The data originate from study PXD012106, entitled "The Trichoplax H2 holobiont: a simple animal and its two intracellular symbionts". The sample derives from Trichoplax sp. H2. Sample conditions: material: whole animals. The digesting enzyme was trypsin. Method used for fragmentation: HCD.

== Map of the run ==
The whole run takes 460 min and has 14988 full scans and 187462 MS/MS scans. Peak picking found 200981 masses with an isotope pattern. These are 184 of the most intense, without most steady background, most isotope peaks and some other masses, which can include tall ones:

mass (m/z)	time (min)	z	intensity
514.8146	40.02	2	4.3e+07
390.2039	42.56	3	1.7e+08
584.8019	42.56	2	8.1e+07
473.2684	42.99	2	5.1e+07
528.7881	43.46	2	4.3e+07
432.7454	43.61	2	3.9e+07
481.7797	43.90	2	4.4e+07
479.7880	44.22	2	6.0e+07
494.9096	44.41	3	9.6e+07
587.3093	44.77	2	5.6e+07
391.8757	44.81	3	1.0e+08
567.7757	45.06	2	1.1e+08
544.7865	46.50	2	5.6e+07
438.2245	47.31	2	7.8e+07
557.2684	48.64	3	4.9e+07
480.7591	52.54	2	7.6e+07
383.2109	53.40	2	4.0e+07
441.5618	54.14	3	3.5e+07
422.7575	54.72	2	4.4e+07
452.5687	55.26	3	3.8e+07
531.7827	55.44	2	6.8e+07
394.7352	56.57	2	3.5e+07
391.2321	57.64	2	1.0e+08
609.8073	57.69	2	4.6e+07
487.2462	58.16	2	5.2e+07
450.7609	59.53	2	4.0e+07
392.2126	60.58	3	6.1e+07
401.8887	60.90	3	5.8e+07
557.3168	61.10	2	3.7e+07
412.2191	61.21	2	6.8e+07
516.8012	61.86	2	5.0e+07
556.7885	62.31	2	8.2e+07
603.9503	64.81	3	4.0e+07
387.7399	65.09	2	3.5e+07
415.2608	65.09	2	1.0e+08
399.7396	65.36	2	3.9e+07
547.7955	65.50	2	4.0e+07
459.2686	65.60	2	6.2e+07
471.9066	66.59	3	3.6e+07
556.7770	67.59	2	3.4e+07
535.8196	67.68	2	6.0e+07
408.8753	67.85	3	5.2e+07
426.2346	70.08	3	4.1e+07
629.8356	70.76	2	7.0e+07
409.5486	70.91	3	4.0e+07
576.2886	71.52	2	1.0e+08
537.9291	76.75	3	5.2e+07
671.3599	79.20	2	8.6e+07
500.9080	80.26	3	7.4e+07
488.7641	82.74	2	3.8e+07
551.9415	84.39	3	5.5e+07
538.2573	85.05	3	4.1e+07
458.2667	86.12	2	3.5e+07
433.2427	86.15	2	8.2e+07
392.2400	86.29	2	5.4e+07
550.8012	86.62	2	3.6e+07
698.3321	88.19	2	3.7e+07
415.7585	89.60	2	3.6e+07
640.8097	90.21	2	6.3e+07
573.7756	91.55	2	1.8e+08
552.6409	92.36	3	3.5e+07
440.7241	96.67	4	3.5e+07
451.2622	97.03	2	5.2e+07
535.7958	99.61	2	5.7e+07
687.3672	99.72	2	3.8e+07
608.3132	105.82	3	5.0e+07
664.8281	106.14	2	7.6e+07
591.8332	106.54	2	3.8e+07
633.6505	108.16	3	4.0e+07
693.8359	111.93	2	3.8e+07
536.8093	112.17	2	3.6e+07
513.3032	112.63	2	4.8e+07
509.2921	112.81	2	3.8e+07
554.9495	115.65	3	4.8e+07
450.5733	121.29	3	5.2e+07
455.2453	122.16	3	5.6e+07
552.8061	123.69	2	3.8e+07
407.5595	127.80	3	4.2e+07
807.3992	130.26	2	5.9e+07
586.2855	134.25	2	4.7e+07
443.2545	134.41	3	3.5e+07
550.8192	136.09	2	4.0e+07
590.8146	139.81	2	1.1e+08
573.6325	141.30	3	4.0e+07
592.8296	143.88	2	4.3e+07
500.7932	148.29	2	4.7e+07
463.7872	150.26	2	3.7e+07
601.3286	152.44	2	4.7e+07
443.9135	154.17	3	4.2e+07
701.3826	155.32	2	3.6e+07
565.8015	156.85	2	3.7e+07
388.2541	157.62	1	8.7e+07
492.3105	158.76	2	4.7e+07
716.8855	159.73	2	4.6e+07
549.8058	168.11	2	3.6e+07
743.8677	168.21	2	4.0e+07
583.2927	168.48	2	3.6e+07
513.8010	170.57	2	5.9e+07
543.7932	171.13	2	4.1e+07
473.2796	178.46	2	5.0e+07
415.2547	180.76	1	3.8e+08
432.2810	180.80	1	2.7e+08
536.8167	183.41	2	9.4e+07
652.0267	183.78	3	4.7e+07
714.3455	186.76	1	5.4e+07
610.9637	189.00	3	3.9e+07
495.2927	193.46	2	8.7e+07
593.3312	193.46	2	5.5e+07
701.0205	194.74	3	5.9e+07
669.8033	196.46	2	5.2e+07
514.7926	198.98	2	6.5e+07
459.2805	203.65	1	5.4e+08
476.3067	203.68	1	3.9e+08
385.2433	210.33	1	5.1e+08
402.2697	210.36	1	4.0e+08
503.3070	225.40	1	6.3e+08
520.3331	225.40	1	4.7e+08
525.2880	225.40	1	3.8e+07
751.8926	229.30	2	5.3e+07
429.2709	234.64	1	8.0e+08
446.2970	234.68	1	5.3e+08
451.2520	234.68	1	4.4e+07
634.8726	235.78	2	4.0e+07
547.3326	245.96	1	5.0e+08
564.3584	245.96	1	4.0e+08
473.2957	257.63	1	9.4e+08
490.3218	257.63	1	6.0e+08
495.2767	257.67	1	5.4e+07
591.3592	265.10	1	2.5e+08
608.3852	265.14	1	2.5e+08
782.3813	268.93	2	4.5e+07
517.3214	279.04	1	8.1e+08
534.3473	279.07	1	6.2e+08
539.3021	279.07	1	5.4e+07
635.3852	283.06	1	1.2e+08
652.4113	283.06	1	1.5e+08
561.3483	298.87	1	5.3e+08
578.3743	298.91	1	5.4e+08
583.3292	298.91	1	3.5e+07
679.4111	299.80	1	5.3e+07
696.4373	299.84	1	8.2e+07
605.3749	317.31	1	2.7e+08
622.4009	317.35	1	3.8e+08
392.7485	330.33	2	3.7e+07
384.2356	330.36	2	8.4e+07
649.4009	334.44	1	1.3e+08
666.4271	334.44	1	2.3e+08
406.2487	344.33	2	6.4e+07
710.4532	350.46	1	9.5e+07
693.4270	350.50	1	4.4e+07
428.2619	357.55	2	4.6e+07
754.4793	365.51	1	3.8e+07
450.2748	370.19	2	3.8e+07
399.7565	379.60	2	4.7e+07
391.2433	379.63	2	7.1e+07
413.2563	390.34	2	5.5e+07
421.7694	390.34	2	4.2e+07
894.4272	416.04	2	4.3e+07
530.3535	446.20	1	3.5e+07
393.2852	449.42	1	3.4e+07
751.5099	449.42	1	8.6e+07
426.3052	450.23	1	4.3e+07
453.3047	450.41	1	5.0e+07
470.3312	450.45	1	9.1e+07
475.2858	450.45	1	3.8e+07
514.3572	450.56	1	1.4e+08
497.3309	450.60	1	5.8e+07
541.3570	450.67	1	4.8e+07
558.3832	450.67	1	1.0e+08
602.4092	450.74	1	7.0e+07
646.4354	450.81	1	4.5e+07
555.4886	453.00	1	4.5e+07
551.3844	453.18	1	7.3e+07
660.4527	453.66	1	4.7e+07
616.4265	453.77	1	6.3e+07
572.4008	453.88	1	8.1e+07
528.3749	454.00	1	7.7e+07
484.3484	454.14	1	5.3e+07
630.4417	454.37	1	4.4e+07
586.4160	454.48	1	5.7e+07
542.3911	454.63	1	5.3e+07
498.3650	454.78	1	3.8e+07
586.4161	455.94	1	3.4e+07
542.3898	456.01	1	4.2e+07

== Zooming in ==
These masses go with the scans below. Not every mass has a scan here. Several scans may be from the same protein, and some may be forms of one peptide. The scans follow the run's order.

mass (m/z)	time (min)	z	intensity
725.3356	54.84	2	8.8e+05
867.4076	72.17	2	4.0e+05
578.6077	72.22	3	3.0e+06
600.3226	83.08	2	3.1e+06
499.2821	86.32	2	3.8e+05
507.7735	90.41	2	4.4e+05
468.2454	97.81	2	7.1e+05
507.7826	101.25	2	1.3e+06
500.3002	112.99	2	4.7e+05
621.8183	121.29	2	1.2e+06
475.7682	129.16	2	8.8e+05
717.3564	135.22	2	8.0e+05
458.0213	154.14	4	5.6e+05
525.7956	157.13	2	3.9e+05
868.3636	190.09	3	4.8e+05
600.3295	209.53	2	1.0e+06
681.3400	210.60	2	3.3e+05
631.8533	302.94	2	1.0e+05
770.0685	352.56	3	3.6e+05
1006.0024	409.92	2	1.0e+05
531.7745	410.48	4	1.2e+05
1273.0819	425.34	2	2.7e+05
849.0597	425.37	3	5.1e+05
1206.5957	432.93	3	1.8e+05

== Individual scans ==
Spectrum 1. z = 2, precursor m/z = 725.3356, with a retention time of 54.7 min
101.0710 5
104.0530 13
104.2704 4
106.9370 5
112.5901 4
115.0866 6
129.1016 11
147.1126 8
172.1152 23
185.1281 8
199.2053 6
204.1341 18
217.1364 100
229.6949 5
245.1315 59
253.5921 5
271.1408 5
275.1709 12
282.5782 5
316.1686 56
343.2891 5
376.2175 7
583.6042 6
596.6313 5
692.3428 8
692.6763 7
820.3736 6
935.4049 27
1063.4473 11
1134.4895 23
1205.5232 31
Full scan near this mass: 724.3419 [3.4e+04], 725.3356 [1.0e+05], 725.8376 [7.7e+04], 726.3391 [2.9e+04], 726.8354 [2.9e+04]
Best candidate: MLAAQDDNTNTAGK
Match confidence: 99%
From: Ras-related protein Rab-21 (TRIADDRAFT_61818, B3SC18, Trichoplax adhaerens)
Fragment annotation: a2 (217.1364) | b2 (245.1315) | b3 (316.1686) | y9 (935.4049) | y2 (204.1341) | M immonium (104.0530) | y3 (275.1709) | y1-H2O (129.1016) | internal LA (185.1281) | y1 (147.1126) | y4 (376.2175) | y8 (820.3736) | Q immonium (101.0710) | internal AAQ (271.1408)

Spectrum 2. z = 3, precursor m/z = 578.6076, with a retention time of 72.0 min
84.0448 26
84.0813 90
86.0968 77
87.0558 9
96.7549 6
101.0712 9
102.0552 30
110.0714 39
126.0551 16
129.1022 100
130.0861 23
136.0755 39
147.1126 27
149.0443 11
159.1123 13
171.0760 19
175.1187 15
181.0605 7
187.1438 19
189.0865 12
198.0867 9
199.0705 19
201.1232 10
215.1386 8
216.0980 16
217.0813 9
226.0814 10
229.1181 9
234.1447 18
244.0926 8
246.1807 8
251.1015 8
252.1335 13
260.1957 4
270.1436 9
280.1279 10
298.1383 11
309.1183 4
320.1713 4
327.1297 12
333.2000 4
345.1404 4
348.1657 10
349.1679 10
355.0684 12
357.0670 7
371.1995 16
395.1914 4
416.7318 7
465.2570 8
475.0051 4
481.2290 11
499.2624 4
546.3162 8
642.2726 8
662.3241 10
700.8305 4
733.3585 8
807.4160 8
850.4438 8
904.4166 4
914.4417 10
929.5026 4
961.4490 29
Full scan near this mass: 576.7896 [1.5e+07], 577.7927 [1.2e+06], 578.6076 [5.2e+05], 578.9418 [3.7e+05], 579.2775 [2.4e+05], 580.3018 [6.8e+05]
Best candidate: ESVENTLGGNAYQHSK
Match confidence: 99%
From: Dynein light chain Tctex-type 1 (TRIADDRAFT_36024, B3RYC2, Trichoplax adhaerens)
Fragment annotation: y1-H2O (129.1022) | K-NH3 immonium (84.0813) | L/I immonium (86.0968) | H immonium (110.0714) | Y immonium (136.0755) | a1 (102.0552) | y9 (961.4490) | y1 (147.1126) | E-H2O immonium (84.0448) | y1-NH3 (130.0861) | internal TL-CO (187.1438) | b2-H2O (199.0705) | y2 (234.1447) | y3 (371.1995) | internal NT (216.0980) | internal ENT-H2O (327.1297) | a2 (189.0865) | y9^2 (481.2290) | b3-H2O (298.1383) | internal VE-CO (201.1232) | y5 (662.3241) | internal EN-H2O (226.0814) | Q immonium (101.0712) | internal NT-H2O (198.0867) | internal VE (229.1181) | b2 (217.0813) | N immonium (87.0558) | b6-H2O (642.2726) | internal TL (215.1386) | internal EN (244.0926) | y6 (733.3585) | internal ENT (345.1404) | y4 (499.2624) | y8 (904.4166) | y13-H2O^2 (700.8305)

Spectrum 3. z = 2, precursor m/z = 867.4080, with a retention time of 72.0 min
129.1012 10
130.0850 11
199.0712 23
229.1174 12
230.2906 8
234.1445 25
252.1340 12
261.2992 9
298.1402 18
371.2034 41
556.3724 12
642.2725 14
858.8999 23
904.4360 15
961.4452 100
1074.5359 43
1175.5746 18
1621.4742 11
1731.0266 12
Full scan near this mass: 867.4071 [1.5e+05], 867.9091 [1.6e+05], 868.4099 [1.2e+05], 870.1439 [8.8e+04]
The same neutral mass as scan 2, at another charge and at about the same time. Shared peaks include that scan's y2, y3, y8 and y9.
Best candidate: ESVENTLGGNAYQHSK
Match confidence: 90%
From: Dynein light chain Tctex-type 1 (TRIADDRAFT_36024, B3RYC2, Trichoplax adhaerens)
Fragment annotation: y9 (961.4452) | y10 (1074.5359) | y3 (371.2034) | y2 (234.1445) | b2-H2O (199.0712) | prec-NH3^2 (858.8999) | b3-H2O (298.1402) | y11 (1175.5746) | y8 (904.4360) | b6-H2O (642.2725) | internal VE (229.1174) | y1-NH3 (130.0850) | y1-H2O (129.1012)

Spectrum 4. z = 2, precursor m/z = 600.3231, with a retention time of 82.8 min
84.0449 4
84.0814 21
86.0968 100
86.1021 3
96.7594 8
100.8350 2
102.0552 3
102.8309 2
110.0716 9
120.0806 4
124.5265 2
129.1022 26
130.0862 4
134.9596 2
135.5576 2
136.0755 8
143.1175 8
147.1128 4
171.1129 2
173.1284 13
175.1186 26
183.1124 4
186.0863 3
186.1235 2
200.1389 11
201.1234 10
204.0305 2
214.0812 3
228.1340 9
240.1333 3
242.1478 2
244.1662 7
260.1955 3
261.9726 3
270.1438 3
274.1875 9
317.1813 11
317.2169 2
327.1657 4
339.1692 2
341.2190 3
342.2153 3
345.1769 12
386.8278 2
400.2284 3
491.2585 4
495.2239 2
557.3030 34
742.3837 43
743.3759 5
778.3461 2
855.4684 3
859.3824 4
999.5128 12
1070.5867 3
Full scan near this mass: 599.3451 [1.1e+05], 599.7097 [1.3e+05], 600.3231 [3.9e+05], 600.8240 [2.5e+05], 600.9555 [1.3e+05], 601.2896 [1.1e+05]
Best candidate: ISSGIGQPGEVR
Match confidence: 99%
From: Transporter (TRIADDRAFT_50950, B3S9D8, Trichoplax adhaerens)
Fragment annotation: L/I immonium (86.0968) | y7 (742.3837) | y5 (557.3030) | y1 (175.1186) | a2 (173.1284) | b4 (345.1769) | y10 (999.5128) | a4 (317.1813) | b2 (201.1234) | y2 (274.1875) | internal GIG (228.1340) | internal GI-CO (143.1175) | b2-H2O (183.1124) | E-H2O immonium (84.0449) | y10-H2O^2 (491.2585) | b4-H2O (327.1657) | y8 (855.4684) | E immonium (102.0552) | b3-H2O (270.1438) | internal GQ (186.0863) | internal GI (171.1129)

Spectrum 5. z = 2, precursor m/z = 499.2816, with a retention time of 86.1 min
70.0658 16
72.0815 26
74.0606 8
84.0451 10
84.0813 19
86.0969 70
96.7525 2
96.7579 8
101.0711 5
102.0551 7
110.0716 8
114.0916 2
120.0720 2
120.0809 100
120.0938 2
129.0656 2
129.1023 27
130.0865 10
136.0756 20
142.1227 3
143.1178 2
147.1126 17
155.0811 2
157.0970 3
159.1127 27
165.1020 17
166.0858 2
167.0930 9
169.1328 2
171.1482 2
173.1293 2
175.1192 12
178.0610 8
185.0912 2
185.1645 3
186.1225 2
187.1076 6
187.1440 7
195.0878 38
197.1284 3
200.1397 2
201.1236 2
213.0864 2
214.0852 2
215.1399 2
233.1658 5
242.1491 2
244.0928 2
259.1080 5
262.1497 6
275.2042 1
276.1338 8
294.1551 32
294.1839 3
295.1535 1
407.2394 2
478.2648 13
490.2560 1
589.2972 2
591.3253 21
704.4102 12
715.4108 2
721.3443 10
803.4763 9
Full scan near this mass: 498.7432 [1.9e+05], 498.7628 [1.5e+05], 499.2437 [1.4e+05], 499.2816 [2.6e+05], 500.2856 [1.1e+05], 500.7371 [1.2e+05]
Best candidate: GHVIPTAFR
Match confidence: 95%
From: Peptidase M20 domain-containing protein 2 (TRIADDRAFT_19407, B3RLE5, Trichoplax adhaerens)
Fragment annotation: F immonium (120.0809) | L/I immonium (86.0969) | b2 (195.0878) | b3 (294.1551) | V immonium (72.0815) | y5 (591.3253) | P immonium (70.0658) | y6 (704.4102) | y1 (175.1192) | y7 (803.4763) | a2 (167.0930) | T immonium (74.0606) | H immonium (110.0716) | b4 (407.2394)

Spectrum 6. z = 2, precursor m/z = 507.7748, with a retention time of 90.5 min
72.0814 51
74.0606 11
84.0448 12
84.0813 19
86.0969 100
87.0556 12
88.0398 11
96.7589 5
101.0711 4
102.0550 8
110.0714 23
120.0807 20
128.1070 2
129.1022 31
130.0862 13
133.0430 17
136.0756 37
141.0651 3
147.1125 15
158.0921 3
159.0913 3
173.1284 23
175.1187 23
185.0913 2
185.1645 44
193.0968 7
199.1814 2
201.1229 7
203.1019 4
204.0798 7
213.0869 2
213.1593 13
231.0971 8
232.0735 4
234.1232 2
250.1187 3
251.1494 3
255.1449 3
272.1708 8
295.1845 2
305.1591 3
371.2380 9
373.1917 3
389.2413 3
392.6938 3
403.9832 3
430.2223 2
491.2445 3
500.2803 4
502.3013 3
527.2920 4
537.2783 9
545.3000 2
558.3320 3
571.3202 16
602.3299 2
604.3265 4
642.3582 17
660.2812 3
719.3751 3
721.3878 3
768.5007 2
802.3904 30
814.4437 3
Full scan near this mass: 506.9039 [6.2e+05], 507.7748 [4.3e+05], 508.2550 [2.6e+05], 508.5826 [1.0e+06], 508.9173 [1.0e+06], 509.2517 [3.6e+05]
Best candidate: VIC[Carbamidomethyl]AAEVPR
Match confidence: 99%
From: Abnormal spindle-like microcephaly-associated protein ASH domain-containing protein (TRIADDRAFT_60400, B3S844, Trichoplax adhaerens)
Fragment annotation: L/I immonium (86.0969) | V immonium (72.0814) | a2 (185.1645) | y7 (802.3904) | y1 (175.1187) | C(cam) immonium (133.0430) | y6 (642.3582) | y5 (571.3202) | b2 (213.1593) | E-H2O immonium (84.0448) | y3 (371.2380) | y2 (272.1708) | E immonium (102.0550) | internal C[Carbamidomethyl]A-CO (204.0798) | internal C[Carbamidomethyl]A (232.0735) | y4 (500.2803) | y7-H2O^2 (392.6938) | y1-NH3 (158.0921) | y2-NH3 (255.1449) | b3 (373.1917)

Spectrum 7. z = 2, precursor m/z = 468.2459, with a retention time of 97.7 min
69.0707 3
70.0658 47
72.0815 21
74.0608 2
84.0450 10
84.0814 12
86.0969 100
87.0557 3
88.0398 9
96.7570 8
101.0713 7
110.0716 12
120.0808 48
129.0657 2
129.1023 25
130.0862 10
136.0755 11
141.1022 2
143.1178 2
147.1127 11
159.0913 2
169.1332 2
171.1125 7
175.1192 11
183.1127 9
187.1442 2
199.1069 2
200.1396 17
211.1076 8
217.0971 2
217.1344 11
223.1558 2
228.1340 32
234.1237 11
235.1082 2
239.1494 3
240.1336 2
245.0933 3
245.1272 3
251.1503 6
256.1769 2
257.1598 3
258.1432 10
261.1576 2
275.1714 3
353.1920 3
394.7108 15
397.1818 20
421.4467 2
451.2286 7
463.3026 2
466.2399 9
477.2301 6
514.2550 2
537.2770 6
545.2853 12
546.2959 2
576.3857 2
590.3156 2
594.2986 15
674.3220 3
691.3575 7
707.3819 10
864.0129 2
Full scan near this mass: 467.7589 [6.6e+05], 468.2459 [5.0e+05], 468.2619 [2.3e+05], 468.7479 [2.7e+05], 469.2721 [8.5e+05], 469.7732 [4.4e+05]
Best candidate: FPTLSDQK
Match confidence: 99%
From: Peptidase M20 domain-containing protein 2 (TRIADDRAFT_19407, B3RLE5, Trichoplax adhaerens)
Fragment annotation: L/I immonium (86.0969) | F immonium (120.0808) | P immonium (70.0658) | y1-H2O (129.1023) | y7^2 (394.7108) | K-NH3 immonium (84.0814) | y1 (147.1127) | a2 (217.1344) | y2-NH3 (258.1432) | y1-NH3 (130.0862) | Q-NH3 immonium (84.0450) | D immonium (88.0398) | internal PT-CO (171.1125) | y6 (691.3575) | Q immonium (101.0713) | y4 (477.2301) | y2 (275.1714) | y2-H2O (257.1598) | b2 (245.1272) | y5 (590.3156) | T immonium (74.0608) | internal PT (199.1069) | b5 (546.2959)

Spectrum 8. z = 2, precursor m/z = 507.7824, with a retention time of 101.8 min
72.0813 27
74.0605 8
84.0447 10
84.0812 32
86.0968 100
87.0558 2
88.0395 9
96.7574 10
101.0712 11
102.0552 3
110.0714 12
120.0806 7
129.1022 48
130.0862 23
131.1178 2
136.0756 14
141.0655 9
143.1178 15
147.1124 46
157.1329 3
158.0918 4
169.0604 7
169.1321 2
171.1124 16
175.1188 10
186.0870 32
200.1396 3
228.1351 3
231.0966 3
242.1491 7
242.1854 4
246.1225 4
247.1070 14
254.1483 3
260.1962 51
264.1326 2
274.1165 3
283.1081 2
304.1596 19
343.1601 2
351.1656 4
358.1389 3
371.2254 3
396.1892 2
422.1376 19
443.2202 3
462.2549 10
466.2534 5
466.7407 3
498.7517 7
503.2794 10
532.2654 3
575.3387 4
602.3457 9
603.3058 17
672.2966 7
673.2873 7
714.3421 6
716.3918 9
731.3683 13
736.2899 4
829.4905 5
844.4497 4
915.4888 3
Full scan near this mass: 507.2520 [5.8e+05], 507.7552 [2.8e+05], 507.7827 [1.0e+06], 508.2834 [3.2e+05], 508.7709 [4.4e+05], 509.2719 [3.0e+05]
Best candidate: VAIQAIDER
Match confidence: 99%
From: Peptidase M20 domain-containing protein 2 (TRIADDRAFT_19407, B3RLE5, Trichoplax adhaerens)
Fragment annotation: L/I immonium (86.0968) | V immonium (72.0813) | y2 (304.1596) | y5 (603.3058) | b2 (171.1124) | a2 (143.1178) | y6 (731.3683) | Q immonium (101.0712) | y1 (175.1188) | E-H2O immonium (84.0447) | D immonium (88.0395) | y6-NH3 (714.3421) | y7 (844.4497) | y1-NH3 (158.0918) | y4 (532.2654) | E immonium (102.0552) | y8 (915.4888)

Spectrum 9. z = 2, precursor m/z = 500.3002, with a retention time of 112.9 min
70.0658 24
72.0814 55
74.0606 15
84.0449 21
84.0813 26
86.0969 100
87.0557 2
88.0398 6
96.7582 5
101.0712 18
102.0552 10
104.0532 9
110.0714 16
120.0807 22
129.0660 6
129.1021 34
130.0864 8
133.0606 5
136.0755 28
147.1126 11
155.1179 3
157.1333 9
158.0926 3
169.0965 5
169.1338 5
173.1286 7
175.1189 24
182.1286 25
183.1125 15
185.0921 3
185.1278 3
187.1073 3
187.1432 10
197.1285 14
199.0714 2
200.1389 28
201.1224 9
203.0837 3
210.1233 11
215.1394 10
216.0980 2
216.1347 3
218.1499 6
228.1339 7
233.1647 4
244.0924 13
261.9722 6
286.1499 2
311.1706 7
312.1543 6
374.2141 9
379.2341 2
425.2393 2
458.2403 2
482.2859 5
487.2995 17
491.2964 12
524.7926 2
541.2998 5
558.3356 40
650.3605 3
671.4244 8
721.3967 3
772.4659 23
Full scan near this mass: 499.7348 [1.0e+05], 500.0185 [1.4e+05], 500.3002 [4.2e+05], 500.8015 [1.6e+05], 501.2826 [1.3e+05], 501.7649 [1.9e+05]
Best candidate: QVTIALAQR
Match confidence: 99%
From: Density-regulated protein (TRIADDRAFT_52695, B3RJV8, Trichoplax adhaerens)
Fragment annotation: L/I immonium (86.0969) | V immonium (72.0814) | y5 (558.3356) | a2 (200.1389) | y1 (175.1189) | y7 (772.4659) | Q-NH3 immonium (84.0449) | a1 (101.0712) | y4 (487.2995) | T immonium (74.0606) | internal VT-H2O (183.1125) | internal TI-H2O (197.1285) | prec-H2O^2 (491.2964) | b2-H2O (210.1233) | internal TI (215.1394) | internal TI-CO (187.1432) | internal VT (201.1224) | internal IA-CO (157.1333) | y3 (374.2141) | y6 (671.4244) | b3-H2O (311.1706) | internal VT-CO (173.1286) | b2 (228.1339) | b3-NH3 (312.1543) | y1-NH3 (158.0926) | internal IA (185.1278) | b4-NH3 (425.2393) | y2-NH3 (286.1499)

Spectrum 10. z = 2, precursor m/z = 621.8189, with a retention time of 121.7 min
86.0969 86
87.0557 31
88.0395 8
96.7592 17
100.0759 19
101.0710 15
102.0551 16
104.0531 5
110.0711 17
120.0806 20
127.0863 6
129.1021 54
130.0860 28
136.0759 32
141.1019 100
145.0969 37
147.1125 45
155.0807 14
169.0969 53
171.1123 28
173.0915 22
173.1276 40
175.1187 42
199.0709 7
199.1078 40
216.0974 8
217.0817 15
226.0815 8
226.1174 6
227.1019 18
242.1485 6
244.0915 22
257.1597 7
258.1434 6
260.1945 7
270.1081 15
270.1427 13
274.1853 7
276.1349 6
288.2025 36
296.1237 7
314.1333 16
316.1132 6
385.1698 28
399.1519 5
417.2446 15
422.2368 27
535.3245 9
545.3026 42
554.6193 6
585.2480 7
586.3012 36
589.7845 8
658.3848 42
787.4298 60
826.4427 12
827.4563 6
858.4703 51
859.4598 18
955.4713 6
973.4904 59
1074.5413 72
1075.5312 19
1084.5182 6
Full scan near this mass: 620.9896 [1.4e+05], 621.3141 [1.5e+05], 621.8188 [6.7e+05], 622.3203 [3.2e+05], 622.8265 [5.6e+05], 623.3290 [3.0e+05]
Best candidate: APTDAEIQELR
Match confidence: 99%
From: Peptidase M20 domain-containing protein 2 (TRIADDRAFT_19407, B3RLE5, Trichoplax adhaerens)
Fragment annotation: a2 (141.1019) | L/I immonium (86.0969) | y9 (1074.5413) | y6 (787.4298) | y8 (973.4904) | b2 (169.0969) | y7 (858.4703) | y4 (545.3026) | y5 (658.3848) | y1 (175.1187) | internal PT (199.1078) | y2 (288.2025) | y10^2 (586.3012) | b4 (385.1698) | internal PT-CO (171.1123) | E immonium (102.0551) | internal PTD (314.1333) | y3 (417.2446) | Q immonium (101.0710) | internal TD (217.0817) | b3 (270.1427) | D immonium (88.0395) | internal PTD-H2O (296.1237) | b6 (585.2480) | internal TD-H2O (199.0709) | internal DAE (316.1132) | a3 (242.1485)

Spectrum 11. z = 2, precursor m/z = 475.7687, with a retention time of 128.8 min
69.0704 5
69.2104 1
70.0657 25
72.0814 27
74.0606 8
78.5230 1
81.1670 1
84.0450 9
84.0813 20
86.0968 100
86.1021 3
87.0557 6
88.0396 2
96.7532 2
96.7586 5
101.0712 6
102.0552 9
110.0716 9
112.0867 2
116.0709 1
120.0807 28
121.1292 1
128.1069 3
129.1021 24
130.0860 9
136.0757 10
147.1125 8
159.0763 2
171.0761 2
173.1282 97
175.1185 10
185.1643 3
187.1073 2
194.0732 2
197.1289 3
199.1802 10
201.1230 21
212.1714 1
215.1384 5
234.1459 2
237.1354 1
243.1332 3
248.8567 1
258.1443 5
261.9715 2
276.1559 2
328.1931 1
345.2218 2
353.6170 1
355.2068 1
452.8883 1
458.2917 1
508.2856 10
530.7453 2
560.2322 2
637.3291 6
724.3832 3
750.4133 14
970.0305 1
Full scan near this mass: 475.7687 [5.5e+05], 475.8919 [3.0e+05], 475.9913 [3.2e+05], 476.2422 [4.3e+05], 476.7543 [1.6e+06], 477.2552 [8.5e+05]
Best candidate: TVLEYGIR
Match confidence: 99%
From: Peptidase M20 domain-containing protein 2 (TRIADDRAFT_19407, B3RLE5, Trichoplax adhaerens)
Fragment annotation: L/I immonium (86.0968) | a2 (173.1282) | V immonium (72.0814) | b2 (201.1230) | y6 (750.4133) | y4 (508.2856) | Y immonium (136.0757) | y1 (175.1185) | E immonium (102.0552) | E-H2O immonium (84.0450) | a1 (74.0606) | y5 (637.3291) | internal LE-CO (215.1384) | internal LE (243.1332) | y3 (345.2218) | R-NH3 immonium (112.0867) | y3-NH3 (328.1931)

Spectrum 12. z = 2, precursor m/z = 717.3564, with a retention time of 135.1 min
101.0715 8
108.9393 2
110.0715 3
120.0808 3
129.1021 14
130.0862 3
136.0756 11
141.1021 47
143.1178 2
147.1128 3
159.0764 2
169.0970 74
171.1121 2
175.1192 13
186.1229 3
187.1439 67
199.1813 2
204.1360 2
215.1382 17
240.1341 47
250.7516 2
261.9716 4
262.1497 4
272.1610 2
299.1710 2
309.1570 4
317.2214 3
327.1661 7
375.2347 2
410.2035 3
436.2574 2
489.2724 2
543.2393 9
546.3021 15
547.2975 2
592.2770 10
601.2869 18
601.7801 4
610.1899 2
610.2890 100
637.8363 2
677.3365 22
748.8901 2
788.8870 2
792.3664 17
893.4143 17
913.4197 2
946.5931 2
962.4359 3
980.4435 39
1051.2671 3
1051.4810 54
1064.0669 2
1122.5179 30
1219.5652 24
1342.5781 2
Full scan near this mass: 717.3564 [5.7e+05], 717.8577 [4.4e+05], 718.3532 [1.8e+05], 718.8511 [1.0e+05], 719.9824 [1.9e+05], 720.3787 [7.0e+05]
Best candidate: TLPAASTDMGNISR
Match confidence: 99%
From: Peptidase M20 domain-containing protein 2 (TRIADDRAFT_19407, B3RLE5, Trichoplax adhaerens)
Fragment annotation: y12^2 (610.2890) | internal PA (169.0970) | a2 (187.1439) | y10 (1051.4810) | internal PA-CO (141.1021) | internal PAA (240.1341) | y9 (980.4435) | y11 (1122.5179) | y12 (1219.5652) | y6 (677.3365) | y12-H2O^2 (601.2869) | b2 (215.1382) | y8 (893.4143) | y7 (792.3664) | y5 (546.3021) | y1 (175.1192) | internal PAASTD (543.2393) | internal PAAS (327.1661) | y2 (262.1497) | y12-NH3^2 (601.7801) | y9-H2O (962.4359) | y3 (375.2347) | b5-H2O (436.2574) | internal AS (159.0764) | y4 (489.2724)

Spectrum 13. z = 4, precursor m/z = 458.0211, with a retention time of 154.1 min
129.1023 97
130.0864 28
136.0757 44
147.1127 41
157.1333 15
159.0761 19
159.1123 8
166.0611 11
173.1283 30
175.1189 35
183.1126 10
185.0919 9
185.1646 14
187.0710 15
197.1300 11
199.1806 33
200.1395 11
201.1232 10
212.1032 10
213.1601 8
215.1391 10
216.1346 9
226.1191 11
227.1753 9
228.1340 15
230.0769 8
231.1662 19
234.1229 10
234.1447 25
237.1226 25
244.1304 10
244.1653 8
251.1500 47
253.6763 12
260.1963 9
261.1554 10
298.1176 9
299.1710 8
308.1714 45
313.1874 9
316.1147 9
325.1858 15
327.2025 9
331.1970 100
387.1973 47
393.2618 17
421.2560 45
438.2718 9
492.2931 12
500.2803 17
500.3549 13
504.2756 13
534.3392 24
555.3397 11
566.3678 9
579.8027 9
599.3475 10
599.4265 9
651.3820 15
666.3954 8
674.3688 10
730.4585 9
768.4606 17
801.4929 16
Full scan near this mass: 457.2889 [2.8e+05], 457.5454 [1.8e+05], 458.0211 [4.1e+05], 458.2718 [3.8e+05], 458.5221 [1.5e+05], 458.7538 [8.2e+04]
Best candidate: IHGIIADGGVKPNIIPSK
Match confidence: 99%
From: Peptidase M20 domain-containing protein 2 (TRIADDRAFT_19407, B3RLE5, Trichoplax adhaerens)
Fragment annotation: y3 (331.1970) | y1-H2O (129.1023) | b2 (251.1500) | b4 (421.2560) | b3 (308.1714) | y1 (147.1127) | y1-NH3 (130.0864) | y2 (234.1447) | b5 (534.3392) | a4 (393.2618) | y7 (768.4606) | internal PNI (325.1858) | y11^2 (555.3397) | y3-H2O (313.1874) | y2-H2O (216.1346) | y6-H2O^2 (327.2025) | internal PNII (438.2718) | internal DGG (230.0769)

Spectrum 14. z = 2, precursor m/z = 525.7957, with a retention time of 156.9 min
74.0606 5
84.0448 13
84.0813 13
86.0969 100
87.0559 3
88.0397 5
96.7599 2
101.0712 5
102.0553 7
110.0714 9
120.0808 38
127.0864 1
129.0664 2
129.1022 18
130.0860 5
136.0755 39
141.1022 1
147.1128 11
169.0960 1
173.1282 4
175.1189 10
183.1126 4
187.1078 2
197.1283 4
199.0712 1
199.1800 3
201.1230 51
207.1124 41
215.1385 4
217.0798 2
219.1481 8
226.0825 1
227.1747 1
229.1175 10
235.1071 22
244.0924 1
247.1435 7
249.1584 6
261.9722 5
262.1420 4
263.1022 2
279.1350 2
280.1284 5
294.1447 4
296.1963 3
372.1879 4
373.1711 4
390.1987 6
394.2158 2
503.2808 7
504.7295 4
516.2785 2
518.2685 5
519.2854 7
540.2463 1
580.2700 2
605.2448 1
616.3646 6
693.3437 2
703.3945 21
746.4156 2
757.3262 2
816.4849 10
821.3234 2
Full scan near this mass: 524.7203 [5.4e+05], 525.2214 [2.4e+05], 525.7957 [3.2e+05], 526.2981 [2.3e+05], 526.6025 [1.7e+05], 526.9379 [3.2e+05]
Best candidate: AYISLIQDK
Match confidence: 99%
From: Mitochondrial outer membrane transport complex Sam37/metaxin N-terminal domain-containing protein (TRIADDRAFT_60591, B3S8M4, Trichoplax adhaerens)
Fragment annotation: L/I immonium (86.0969) | internal IS (201.1230) | a2 (207.1124) | Y immonium (136.0755) | b2 (235.1071) | y6 (703.3945) | y1-H2O (129.1022) | Q-NH3 immonium (84.0448) | K-NH3 immonium (84.0813) | y1 (147.1128) | y7 (816.4849) | y4 (503.2808) | y5 (616.3646) | y3 (390.1987) | D immonium (88.0397) | Q immonium (101.0712) | y1-NH3 (130.0860) | y3-H2O (372.1879) | internal IS-H2O (183.1126) | y2 (262.1420) | internal IS-CO (173.1282) | y3-NH3 (373.1711) | internal LI-CO (199.1800) | internal QD (244.0924) | internal LI (227.1747)

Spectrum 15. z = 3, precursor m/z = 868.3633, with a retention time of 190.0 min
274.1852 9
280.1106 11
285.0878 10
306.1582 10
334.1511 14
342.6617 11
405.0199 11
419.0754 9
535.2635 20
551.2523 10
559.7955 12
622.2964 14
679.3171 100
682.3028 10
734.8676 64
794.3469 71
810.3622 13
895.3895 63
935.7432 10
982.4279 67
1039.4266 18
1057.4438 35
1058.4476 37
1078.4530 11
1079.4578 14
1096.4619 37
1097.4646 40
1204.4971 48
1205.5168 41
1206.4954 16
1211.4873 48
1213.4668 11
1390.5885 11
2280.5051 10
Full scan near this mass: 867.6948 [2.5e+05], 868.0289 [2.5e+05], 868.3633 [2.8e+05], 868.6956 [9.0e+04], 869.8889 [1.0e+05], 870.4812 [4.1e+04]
Best candidate: N[Deamidated]GAGLHTASSC[Carbamidomethyl]FWDNSTDGSC[Carbamidomethyl]TVR isolated at M+2
Match confidence: 90%
From: Dynein light chain Tctex-type 1 (TRIADDRAFT_36024, B3RYC2, Trichoplax adhaerens)
Fragment annotation: y6 (679.3171) | y7 (794.3469) | y9 (982.4279) | y8 (895.3895) | b12 (1204.4971) | y11 (1211.4873) | y10 iso1 (1097.4646) | b11 iso1 (1058.4476) | y10 (1096.4619) | b11 (1057.4438) | y4 (535.2635) | b11-H2O (1039.4266) | y22-NH3^2 (1206.4954) | y5 (622.2964) | internal FW (334.1511) | y10-NH3 (1079.4578) | b9 (810.3622) | b13 (1390.5885) | y10-H2O (1078.4530) | b6 (551.2523) | internal FW-CO (306.1582) | y2 (274.1852)

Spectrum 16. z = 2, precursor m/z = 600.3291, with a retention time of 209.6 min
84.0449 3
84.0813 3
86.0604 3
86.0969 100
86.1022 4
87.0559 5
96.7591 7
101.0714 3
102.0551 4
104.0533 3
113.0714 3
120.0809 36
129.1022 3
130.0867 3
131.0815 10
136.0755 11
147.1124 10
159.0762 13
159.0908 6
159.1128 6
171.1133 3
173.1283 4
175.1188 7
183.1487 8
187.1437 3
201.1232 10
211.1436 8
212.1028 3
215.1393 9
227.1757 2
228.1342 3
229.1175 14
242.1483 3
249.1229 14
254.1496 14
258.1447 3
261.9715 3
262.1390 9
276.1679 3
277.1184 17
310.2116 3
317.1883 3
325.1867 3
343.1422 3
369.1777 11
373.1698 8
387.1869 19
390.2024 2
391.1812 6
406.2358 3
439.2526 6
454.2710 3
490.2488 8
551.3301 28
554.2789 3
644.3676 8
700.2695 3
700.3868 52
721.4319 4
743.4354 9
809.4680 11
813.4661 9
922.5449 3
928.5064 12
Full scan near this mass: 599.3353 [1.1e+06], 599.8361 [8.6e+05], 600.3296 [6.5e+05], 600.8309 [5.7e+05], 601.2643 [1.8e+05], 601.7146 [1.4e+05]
Best candidate: GTIDIPIVEDK
Match confidence: 99%
From: Pseudouridylate synthase RPUSD4, mitochondrial (TRIADDRAFT_64176, B3S5A5, Trichoplax adhaerens)
Fragment annotation: L/I immonium (86.0969) | y6 (700.3868) | b4 (387.1869) | internal ID (229.1175) | b3-H2O (254.1496) | b2 (159.0762) | b4-H2O (369.1777) | b8 (809.4680) | internal ID-CO (201.1232) | a2 (131.0815) | y1 (147.1124) | y2 (262.1390) | y7 (813.4661) | internal TI (215.1393) | internal IP-CO (183.1487) | y3-H2O (373.1698) | y4 (490.2488) | internal IP (211.1436) | internal IDIP (439.2526) | y3 (391.1812) | E immonium (102.0551) | y1-H2O (129.1022) | E-H2O immonium (84.0449) | internal PIVED (554.2789) | internal TI-CO (187.1437) | K-NH3 immonium (84.0813) | y1-NH3 (130.0867) | internal PIV (310.2116)

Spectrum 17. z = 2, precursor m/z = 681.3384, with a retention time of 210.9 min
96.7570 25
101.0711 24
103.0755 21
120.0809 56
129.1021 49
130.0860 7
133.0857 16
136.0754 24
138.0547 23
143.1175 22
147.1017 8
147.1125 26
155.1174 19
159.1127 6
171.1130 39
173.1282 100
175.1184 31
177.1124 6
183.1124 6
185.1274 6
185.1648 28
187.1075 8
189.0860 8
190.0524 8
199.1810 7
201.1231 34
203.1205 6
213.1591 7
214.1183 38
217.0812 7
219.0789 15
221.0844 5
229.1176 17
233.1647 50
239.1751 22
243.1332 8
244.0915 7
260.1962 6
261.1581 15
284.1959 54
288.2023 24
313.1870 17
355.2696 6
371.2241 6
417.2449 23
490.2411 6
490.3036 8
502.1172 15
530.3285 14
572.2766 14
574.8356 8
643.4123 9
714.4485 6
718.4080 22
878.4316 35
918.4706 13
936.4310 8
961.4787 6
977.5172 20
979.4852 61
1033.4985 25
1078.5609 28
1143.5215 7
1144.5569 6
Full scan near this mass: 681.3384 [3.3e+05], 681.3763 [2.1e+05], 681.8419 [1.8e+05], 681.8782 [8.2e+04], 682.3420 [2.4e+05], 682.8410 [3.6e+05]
Best candidate: SIQDC[Carbamidomethyl]DLLEIR
Match confidence: 99%
From: Mitochondrial outer membrane transport complex Sam37/metaxin N-terminal domain-containing protein (TRIADDRAFT_60591, B3S8M4, Trichoplax adhaerens)
Fragment annotation: a2 (173.1282) | b2 (201.1231) | y1 (175.1184) | y8 (1033.4985) | y2 (288.2023) | Q immonium (101.0711) | y3 (417.2449) | y4 (530.3285) | y9-H2O^2 (572.2766) | y7 (918.4706) | y5 (643.4123) | b2-H2O (183.1124)

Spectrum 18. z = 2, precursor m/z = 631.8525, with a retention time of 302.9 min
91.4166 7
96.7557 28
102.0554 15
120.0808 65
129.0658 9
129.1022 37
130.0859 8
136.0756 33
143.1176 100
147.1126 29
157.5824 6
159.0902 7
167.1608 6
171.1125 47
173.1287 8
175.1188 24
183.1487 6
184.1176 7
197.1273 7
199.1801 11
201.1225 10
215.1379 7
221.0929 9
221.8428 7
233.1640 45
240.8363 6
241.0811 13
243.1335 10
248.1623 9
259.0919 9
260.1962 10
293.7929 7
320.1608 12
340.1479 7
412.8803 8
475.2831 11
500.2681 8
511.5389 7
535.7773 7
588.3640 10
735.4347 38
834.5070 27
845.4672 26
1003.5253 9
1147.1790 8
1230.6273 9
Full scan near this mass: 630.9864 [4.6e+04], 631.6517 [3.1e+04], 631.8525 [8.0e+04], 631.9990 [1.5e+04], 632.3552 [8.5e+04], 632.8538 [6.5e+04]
Best candidate: GIEEVFLNLTK
Match confidence: 99%
From: Ras-related protein Rab-21 (TRIADDRAFT_61818, B3SC18, Trichoplax adhaerens)
Fragment annotation: a2 (143.1176) | F immonium (120.0808) | b2 (171.1125) | y6 (735.4347) | y1-H2O (129.1022) | y1 (147.1126) | y7 (834.5070) | E immonium (102.0554) | internal EE-H2O (241.0811) | y4 (475.2831) | y5 (588.3640) | internal IE (243.1335) | y2 (248.1623) | internal EE (259.0919) | y1-NH3 (130.0859) | internal LT-H2O (197.1273) | internal LT (215.1379)

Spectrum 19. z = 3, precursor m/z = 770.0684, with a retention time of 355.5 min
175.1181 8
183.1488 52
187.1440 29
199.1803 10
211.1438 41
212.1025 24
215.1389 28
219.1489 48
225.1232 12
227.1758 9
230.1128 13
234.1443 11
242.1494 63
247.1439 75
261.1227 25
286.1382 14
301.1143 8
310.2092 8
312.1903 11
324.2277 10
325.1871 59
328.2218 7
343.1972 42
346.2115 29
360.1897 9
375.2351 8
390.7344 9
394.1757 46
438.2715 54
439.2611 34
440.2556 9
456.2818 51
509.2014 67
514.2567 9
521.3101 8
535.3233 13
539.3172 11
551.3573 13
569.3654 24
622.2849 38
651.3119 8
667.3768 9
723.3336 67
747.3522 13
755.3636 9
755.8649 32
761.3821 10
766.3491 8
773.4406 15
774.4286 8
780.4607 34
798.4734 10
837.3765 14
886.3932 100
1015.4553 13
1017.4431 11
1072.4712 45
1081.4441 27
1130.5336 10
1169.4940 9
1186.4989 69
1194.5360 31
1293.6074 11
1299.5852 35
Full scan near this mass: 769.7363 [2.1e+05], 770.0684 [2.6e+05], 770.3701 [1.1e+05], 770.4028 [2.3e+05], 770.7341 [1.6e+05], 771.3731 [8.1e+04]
Best candidate: no reliable match

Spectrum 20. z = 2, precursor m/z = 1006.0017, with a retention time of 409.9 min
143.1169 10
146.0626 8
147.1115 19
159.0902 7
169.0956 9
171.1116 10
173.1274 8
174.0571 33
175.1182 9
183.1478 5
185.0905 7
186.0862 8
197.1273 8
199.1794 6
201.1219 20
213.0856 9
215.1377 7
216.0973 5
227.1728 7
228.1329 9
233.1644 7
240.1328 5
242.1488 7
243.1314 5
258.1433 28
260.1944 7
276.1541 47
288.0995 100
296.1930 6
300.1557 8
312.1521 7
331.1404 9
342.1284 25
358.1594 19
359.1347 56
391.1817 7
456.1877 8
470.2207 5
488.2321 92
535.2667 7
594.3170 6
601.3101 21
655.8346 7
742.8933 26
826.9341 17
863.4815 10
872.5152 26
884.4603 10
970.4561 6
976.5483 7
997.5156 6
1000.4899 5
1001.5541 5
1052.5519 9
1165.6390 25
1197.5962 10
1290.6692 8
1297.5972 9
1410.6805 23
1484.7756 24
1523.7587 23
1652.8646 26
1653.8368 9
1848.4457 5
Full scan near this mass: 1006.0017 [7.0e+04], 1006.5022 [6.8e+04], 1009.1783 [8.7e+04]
Best candidate: [Acetyl]-MNAPAPFEHFLLLPDEK
Match confidence: 99%
From: DNA-directed RNA polymerase RBP11-like dimerisation domain-containing protein (TRIADDRAFT_59743, B3S6B1, Trichoplax adhaerens)
Fragment annotation: b2 (288.0995) | y4 (488.2321) | b3 (359.1347) | y2 (276.1541) | b1 (174.0571) | y2-H2O (258.1433) | y12^2 (742.8933) | y14 (1652.8646) | internal PDE (342.1284) | y12 (1484.7756) | b12 (1410.6805) | b13 (1523.7587) | y5 (601.3101) | y1 (147.1115) | y14^2 (826.9341) | a3 (331.1404) | internal PD (213.0856) | b11 (1297.5972) | internal AP (169.0956) | a1 (146.0626) | b4 (456.1877) | internal NA (186.0862) | internal PD-CO (185.0905) | internal LL (227.1728) | y3 (391.1817) | internal LL-CO (199.1794) | internal APA (240.1328) | y4-H2O (470.2207)

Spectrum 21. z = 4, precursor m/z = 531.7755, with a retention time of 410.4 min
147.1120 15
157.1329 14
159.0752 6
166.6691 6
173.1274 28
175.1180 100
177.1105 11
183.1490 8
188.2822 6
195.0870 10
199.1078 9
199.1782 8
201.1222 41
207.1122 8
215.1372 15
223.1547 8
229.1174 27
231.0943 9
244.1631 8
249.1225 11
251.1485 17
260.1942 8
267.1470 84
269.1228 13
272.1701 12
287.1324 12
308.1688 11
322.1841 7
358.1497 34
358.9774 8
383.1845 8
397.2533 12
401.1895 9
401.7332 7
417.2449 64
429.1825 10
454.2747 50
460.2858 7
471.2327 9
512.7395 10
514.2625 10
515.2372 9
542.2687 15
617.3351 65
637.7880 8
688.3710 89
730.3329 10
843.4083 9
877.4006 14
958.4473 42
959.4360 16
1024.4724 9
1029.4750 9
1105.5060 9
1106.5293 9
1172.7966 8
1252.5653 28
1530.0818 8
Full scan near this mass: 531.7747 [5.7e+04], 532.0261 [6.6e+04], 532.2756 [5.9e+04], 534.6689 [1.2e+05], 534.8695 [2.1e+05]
Best candidate: FFDDRLTELDALAYGHLK
Match confidence: 90%
From: Mitochondrial outer membrane transport complex Sam37/metaxin N-terminal domain-containing protein (TRIADDRAFT_60591, B3S8M4, Trichoplax adhaerens)
Fragment annotation: y6 (688.3710) | a2 (267.1470) | y5 (617.3351) | y4 (454.2747) | internal YGH (358.1497) | b10 (1252.5653) | y1 (147.1120) | b7-H2O (877.4006) | y3 (397.2533) | internal GHL (308.1688) | internal AYGH (429.1825) | b8^2 (512.7395) | b8 (1024.4724) | internal YGHL (471.2327) | y2 (260.1942)

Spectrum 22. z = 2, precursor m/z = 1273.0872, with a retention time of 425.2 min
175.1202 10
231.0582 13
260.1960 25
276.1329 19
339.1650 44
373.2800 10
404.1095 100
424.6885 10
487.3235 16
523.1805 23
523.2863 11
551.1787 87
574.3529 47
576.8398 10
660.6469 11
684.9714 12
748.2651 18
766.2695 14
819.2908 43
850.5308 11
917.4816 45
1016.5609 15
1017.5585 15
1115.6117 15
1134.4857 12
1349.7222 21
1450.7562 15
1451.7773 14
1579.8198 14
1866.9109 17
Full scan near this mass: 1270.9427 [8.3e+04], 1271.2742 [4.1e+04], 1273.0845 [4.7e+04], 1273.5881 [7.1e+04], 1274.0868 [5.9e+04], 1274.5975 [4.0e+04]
Best candidate: [Acetyl]-MDDFQSAEETSFVVDEVSNIIK
Match confidence: 99%
From: Dynein light chain Tctex-type 1 (TRIADDRAFT_36024, B3RYC2, Trichoplax adhaerens)
Fragment annotation: b3 (404.1095) | b4 (551.1787) | y5 (574.3529) | y8 (917.4816) | b7-H2O (819.2908) | y2 (260.1960) | a4 (523.1805) | y12 (1349.7222) | internal FQ (276.1329) | b6-H2O (748.2651) | y17 (1866.9109) | y4 (487.3235) | y9 iso1 (1017.5585) | y9 (1016.5609) | y10 (1115.6117) | y13 (1450.7562) | y14 (1579.8198) | b6 (766.2695) | internal DD (231.0582) | y3 (373.2800)

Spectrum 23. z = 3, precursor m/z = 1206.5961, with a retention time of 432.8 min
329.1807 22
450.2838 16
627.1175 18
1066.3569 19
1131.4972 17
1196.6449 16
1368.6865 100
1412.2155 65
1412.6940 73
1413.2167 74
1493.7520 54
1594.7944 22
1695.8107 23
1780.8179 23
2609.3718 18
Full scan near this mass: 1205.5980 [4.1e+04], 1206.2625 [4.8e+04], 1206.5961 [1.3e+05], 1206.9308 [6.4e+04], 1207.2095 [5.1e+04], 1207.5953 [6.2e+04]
Best candidate: VQTTSNYSPEEAFSNALTDLISELNVLDDRFK isolated at M+1
Match confidence: 50%
Also possible: VQTTSN[Deamidated]YSPEEAFSNALTDLISELNVLDDRFK (5%)
From: DNA-directed RNA polymerase RBP11-like dimerisation domain-containing protein (TRIADDRAFT_59743, B3S6B1, Trichoplax adhaerens), if the peptide is right
Fragment annotation (best match): y24^2 (1368.6865) | y25^2 (1412.2155) | y26^2 (1493.7520) | b3 (329.1807) | y3 (450.2838)

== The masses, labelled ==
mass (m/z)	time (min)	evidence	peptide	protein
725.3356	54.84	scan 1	MLAAQDDNTNTAGK	Ras-related protein Rab-21 (B3SC18)
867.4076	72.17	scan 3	ESVENTLGGNAYQHSK	Dynein light chain Tctex-type 1 (B3RYC2)
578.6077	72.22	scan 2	ESVENTLGGNAYQHSK	Dynein light chain Tctex-type 1 (B3RYC2)
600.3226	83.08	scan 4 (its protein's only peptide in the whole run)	ISSGIGQPGEVR	Transporter (B3S9D8) (rests on one peptide)
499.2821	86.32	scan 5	GHVIPTAFR	Peptidase M20 domain-containing protein 2 (B3RLE5)
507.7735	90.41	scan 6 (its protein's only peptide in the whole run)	VIC[Carbamidomethyl]AAEVPR	Abnormal spindle-like microcephaly-associated protein ASH domain-containing protein (B3S844) (rests on one peptide)
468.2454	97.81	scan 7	FPTLSDQK	Peptidase M20 domain-containing protein 2 (B3RLE5)
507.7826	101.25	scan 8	VAIQAIDER	Peptidase M20 domain-containing protein 2 (B3RLE5)
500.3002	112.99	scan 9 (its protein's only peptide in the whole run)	QVTIALAQR	Density-regulated protein (B3RJV8) (rests on one peptide)
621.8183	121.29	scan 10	APTDAEIQELR	Peptidase M20 domain-containing protein 2 (B3RLE5)
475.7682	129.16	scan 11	TVLEYGIR	Peptidase M20 domain-containing protein 2 (B3RLE5)
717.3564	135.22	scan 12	TLPAASTDMGNISR	Peptidase M20 domain-containing protein 2 (B3RLE5)
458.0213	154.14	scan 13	IHGIIADGGVKPNIIPSK	Peptidase M20 domain-containing protein 2 (B3RLE5)
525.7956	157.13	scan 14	AYISLIQDK	Mitochondrial outer membrane transport complex Sam37/metaxin N-terminal domain-containing protein (B3S8M4)
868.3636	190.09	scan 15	N[Deamidated]GAGLHTASSC[Carbamidomethyl]FWDNSTDGSC[Carbamidomethyl]TVR isolated at M+2	Dynein light chain Tctex-type 1 (B3RYC2)
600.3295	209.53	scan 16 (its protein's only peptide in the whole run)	GTIDIPIVEDK	Pseudouridylate synthase RPUSD4, mitochondrial (B3S5A5) (rests on one peptide)
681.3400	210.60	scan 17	SIQDC[Carbamidomethyl]DLLEIR	Mitochondrial outer membrane transport complex Sam37/metaxin N-terminal domain-containing protein (B3S8M4)
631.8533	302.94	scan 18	GIEEVFLNLTK	Ras-related protein Rab-21 (B3SC18)
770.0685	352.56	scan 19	not assigned	-
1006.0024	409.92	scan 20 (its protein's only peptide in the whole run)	[Acetyl]-MNAPAPFEHFLLLPDEK	DNA-directed RNA polymerase RBP11-like dimerisation domain-containing protein (B3S6B1) (rests on one peptide)
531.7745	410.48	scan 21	FFDDRLTELDALAYGHLK	Mitochondrial outer membrane transport complex Sam37/metaxin N-terminal domain-containing protein (B3S8M4)
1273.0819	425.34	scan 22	[Acetyl]-MDDFQSAEETSFVVDEVSNIIK	Dynein light chain Tctex-type 1 (B3RYC2)
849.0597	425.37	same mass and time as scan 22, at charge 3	[Acetyl]-MDDFQSAEETSFVVDEVSNIIK	Dynein light chain Tctex-type 1 (B3RYC2)
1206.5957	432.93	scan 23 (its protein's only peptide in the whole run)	VQTTSNYSPEEAFSNALTDLISELNVLDDRFK isolated at M+1 (uncertain)	DNA-directed RNA polymerase RBP11-like dimerisation domain-containing protein (B3S6B1), if the peptide is right (rests on one peptide)

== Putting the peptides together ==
- Scans 1 and 18: 2 peptides of Ras-related protein Rab-21 (TRIADDRAFT_61818, B3SC18, Trichoplax adhaerens). These scans cover residues 158-168 and 170-183 of its 209 residues.
- Scans 2, 3, 15 and 22: 3 peptides of Dynein light chain Tctex-type 1 (TRIADDRAFT_36024, B3RYC2, Trichoplax adhaerens). These scans cover residues 1-38 and 73-96 of its 113 residues.
- Scans 5, 7, 8, 10, 11, 12 and 13: 7 peptides of Peptidase M20 domain-containing protein 2 (TRIADDRAFT_19407, B3RLE5, Trichoplax adhaerens). These scans cover residues 9-17, 59-67, 219-255 and 309-330 of its 399 residues.
- Scans 14, 17 and 21: 3 peptides of Mitochondrial outer membrane transport complex Sam37/metaxin N-terminal domain-containing protein (TRIADDRAFT_60591, B3S8M4, Trichoplax adhaerens). These scans cover residues 105-113 and 181-209 of its 231 residues.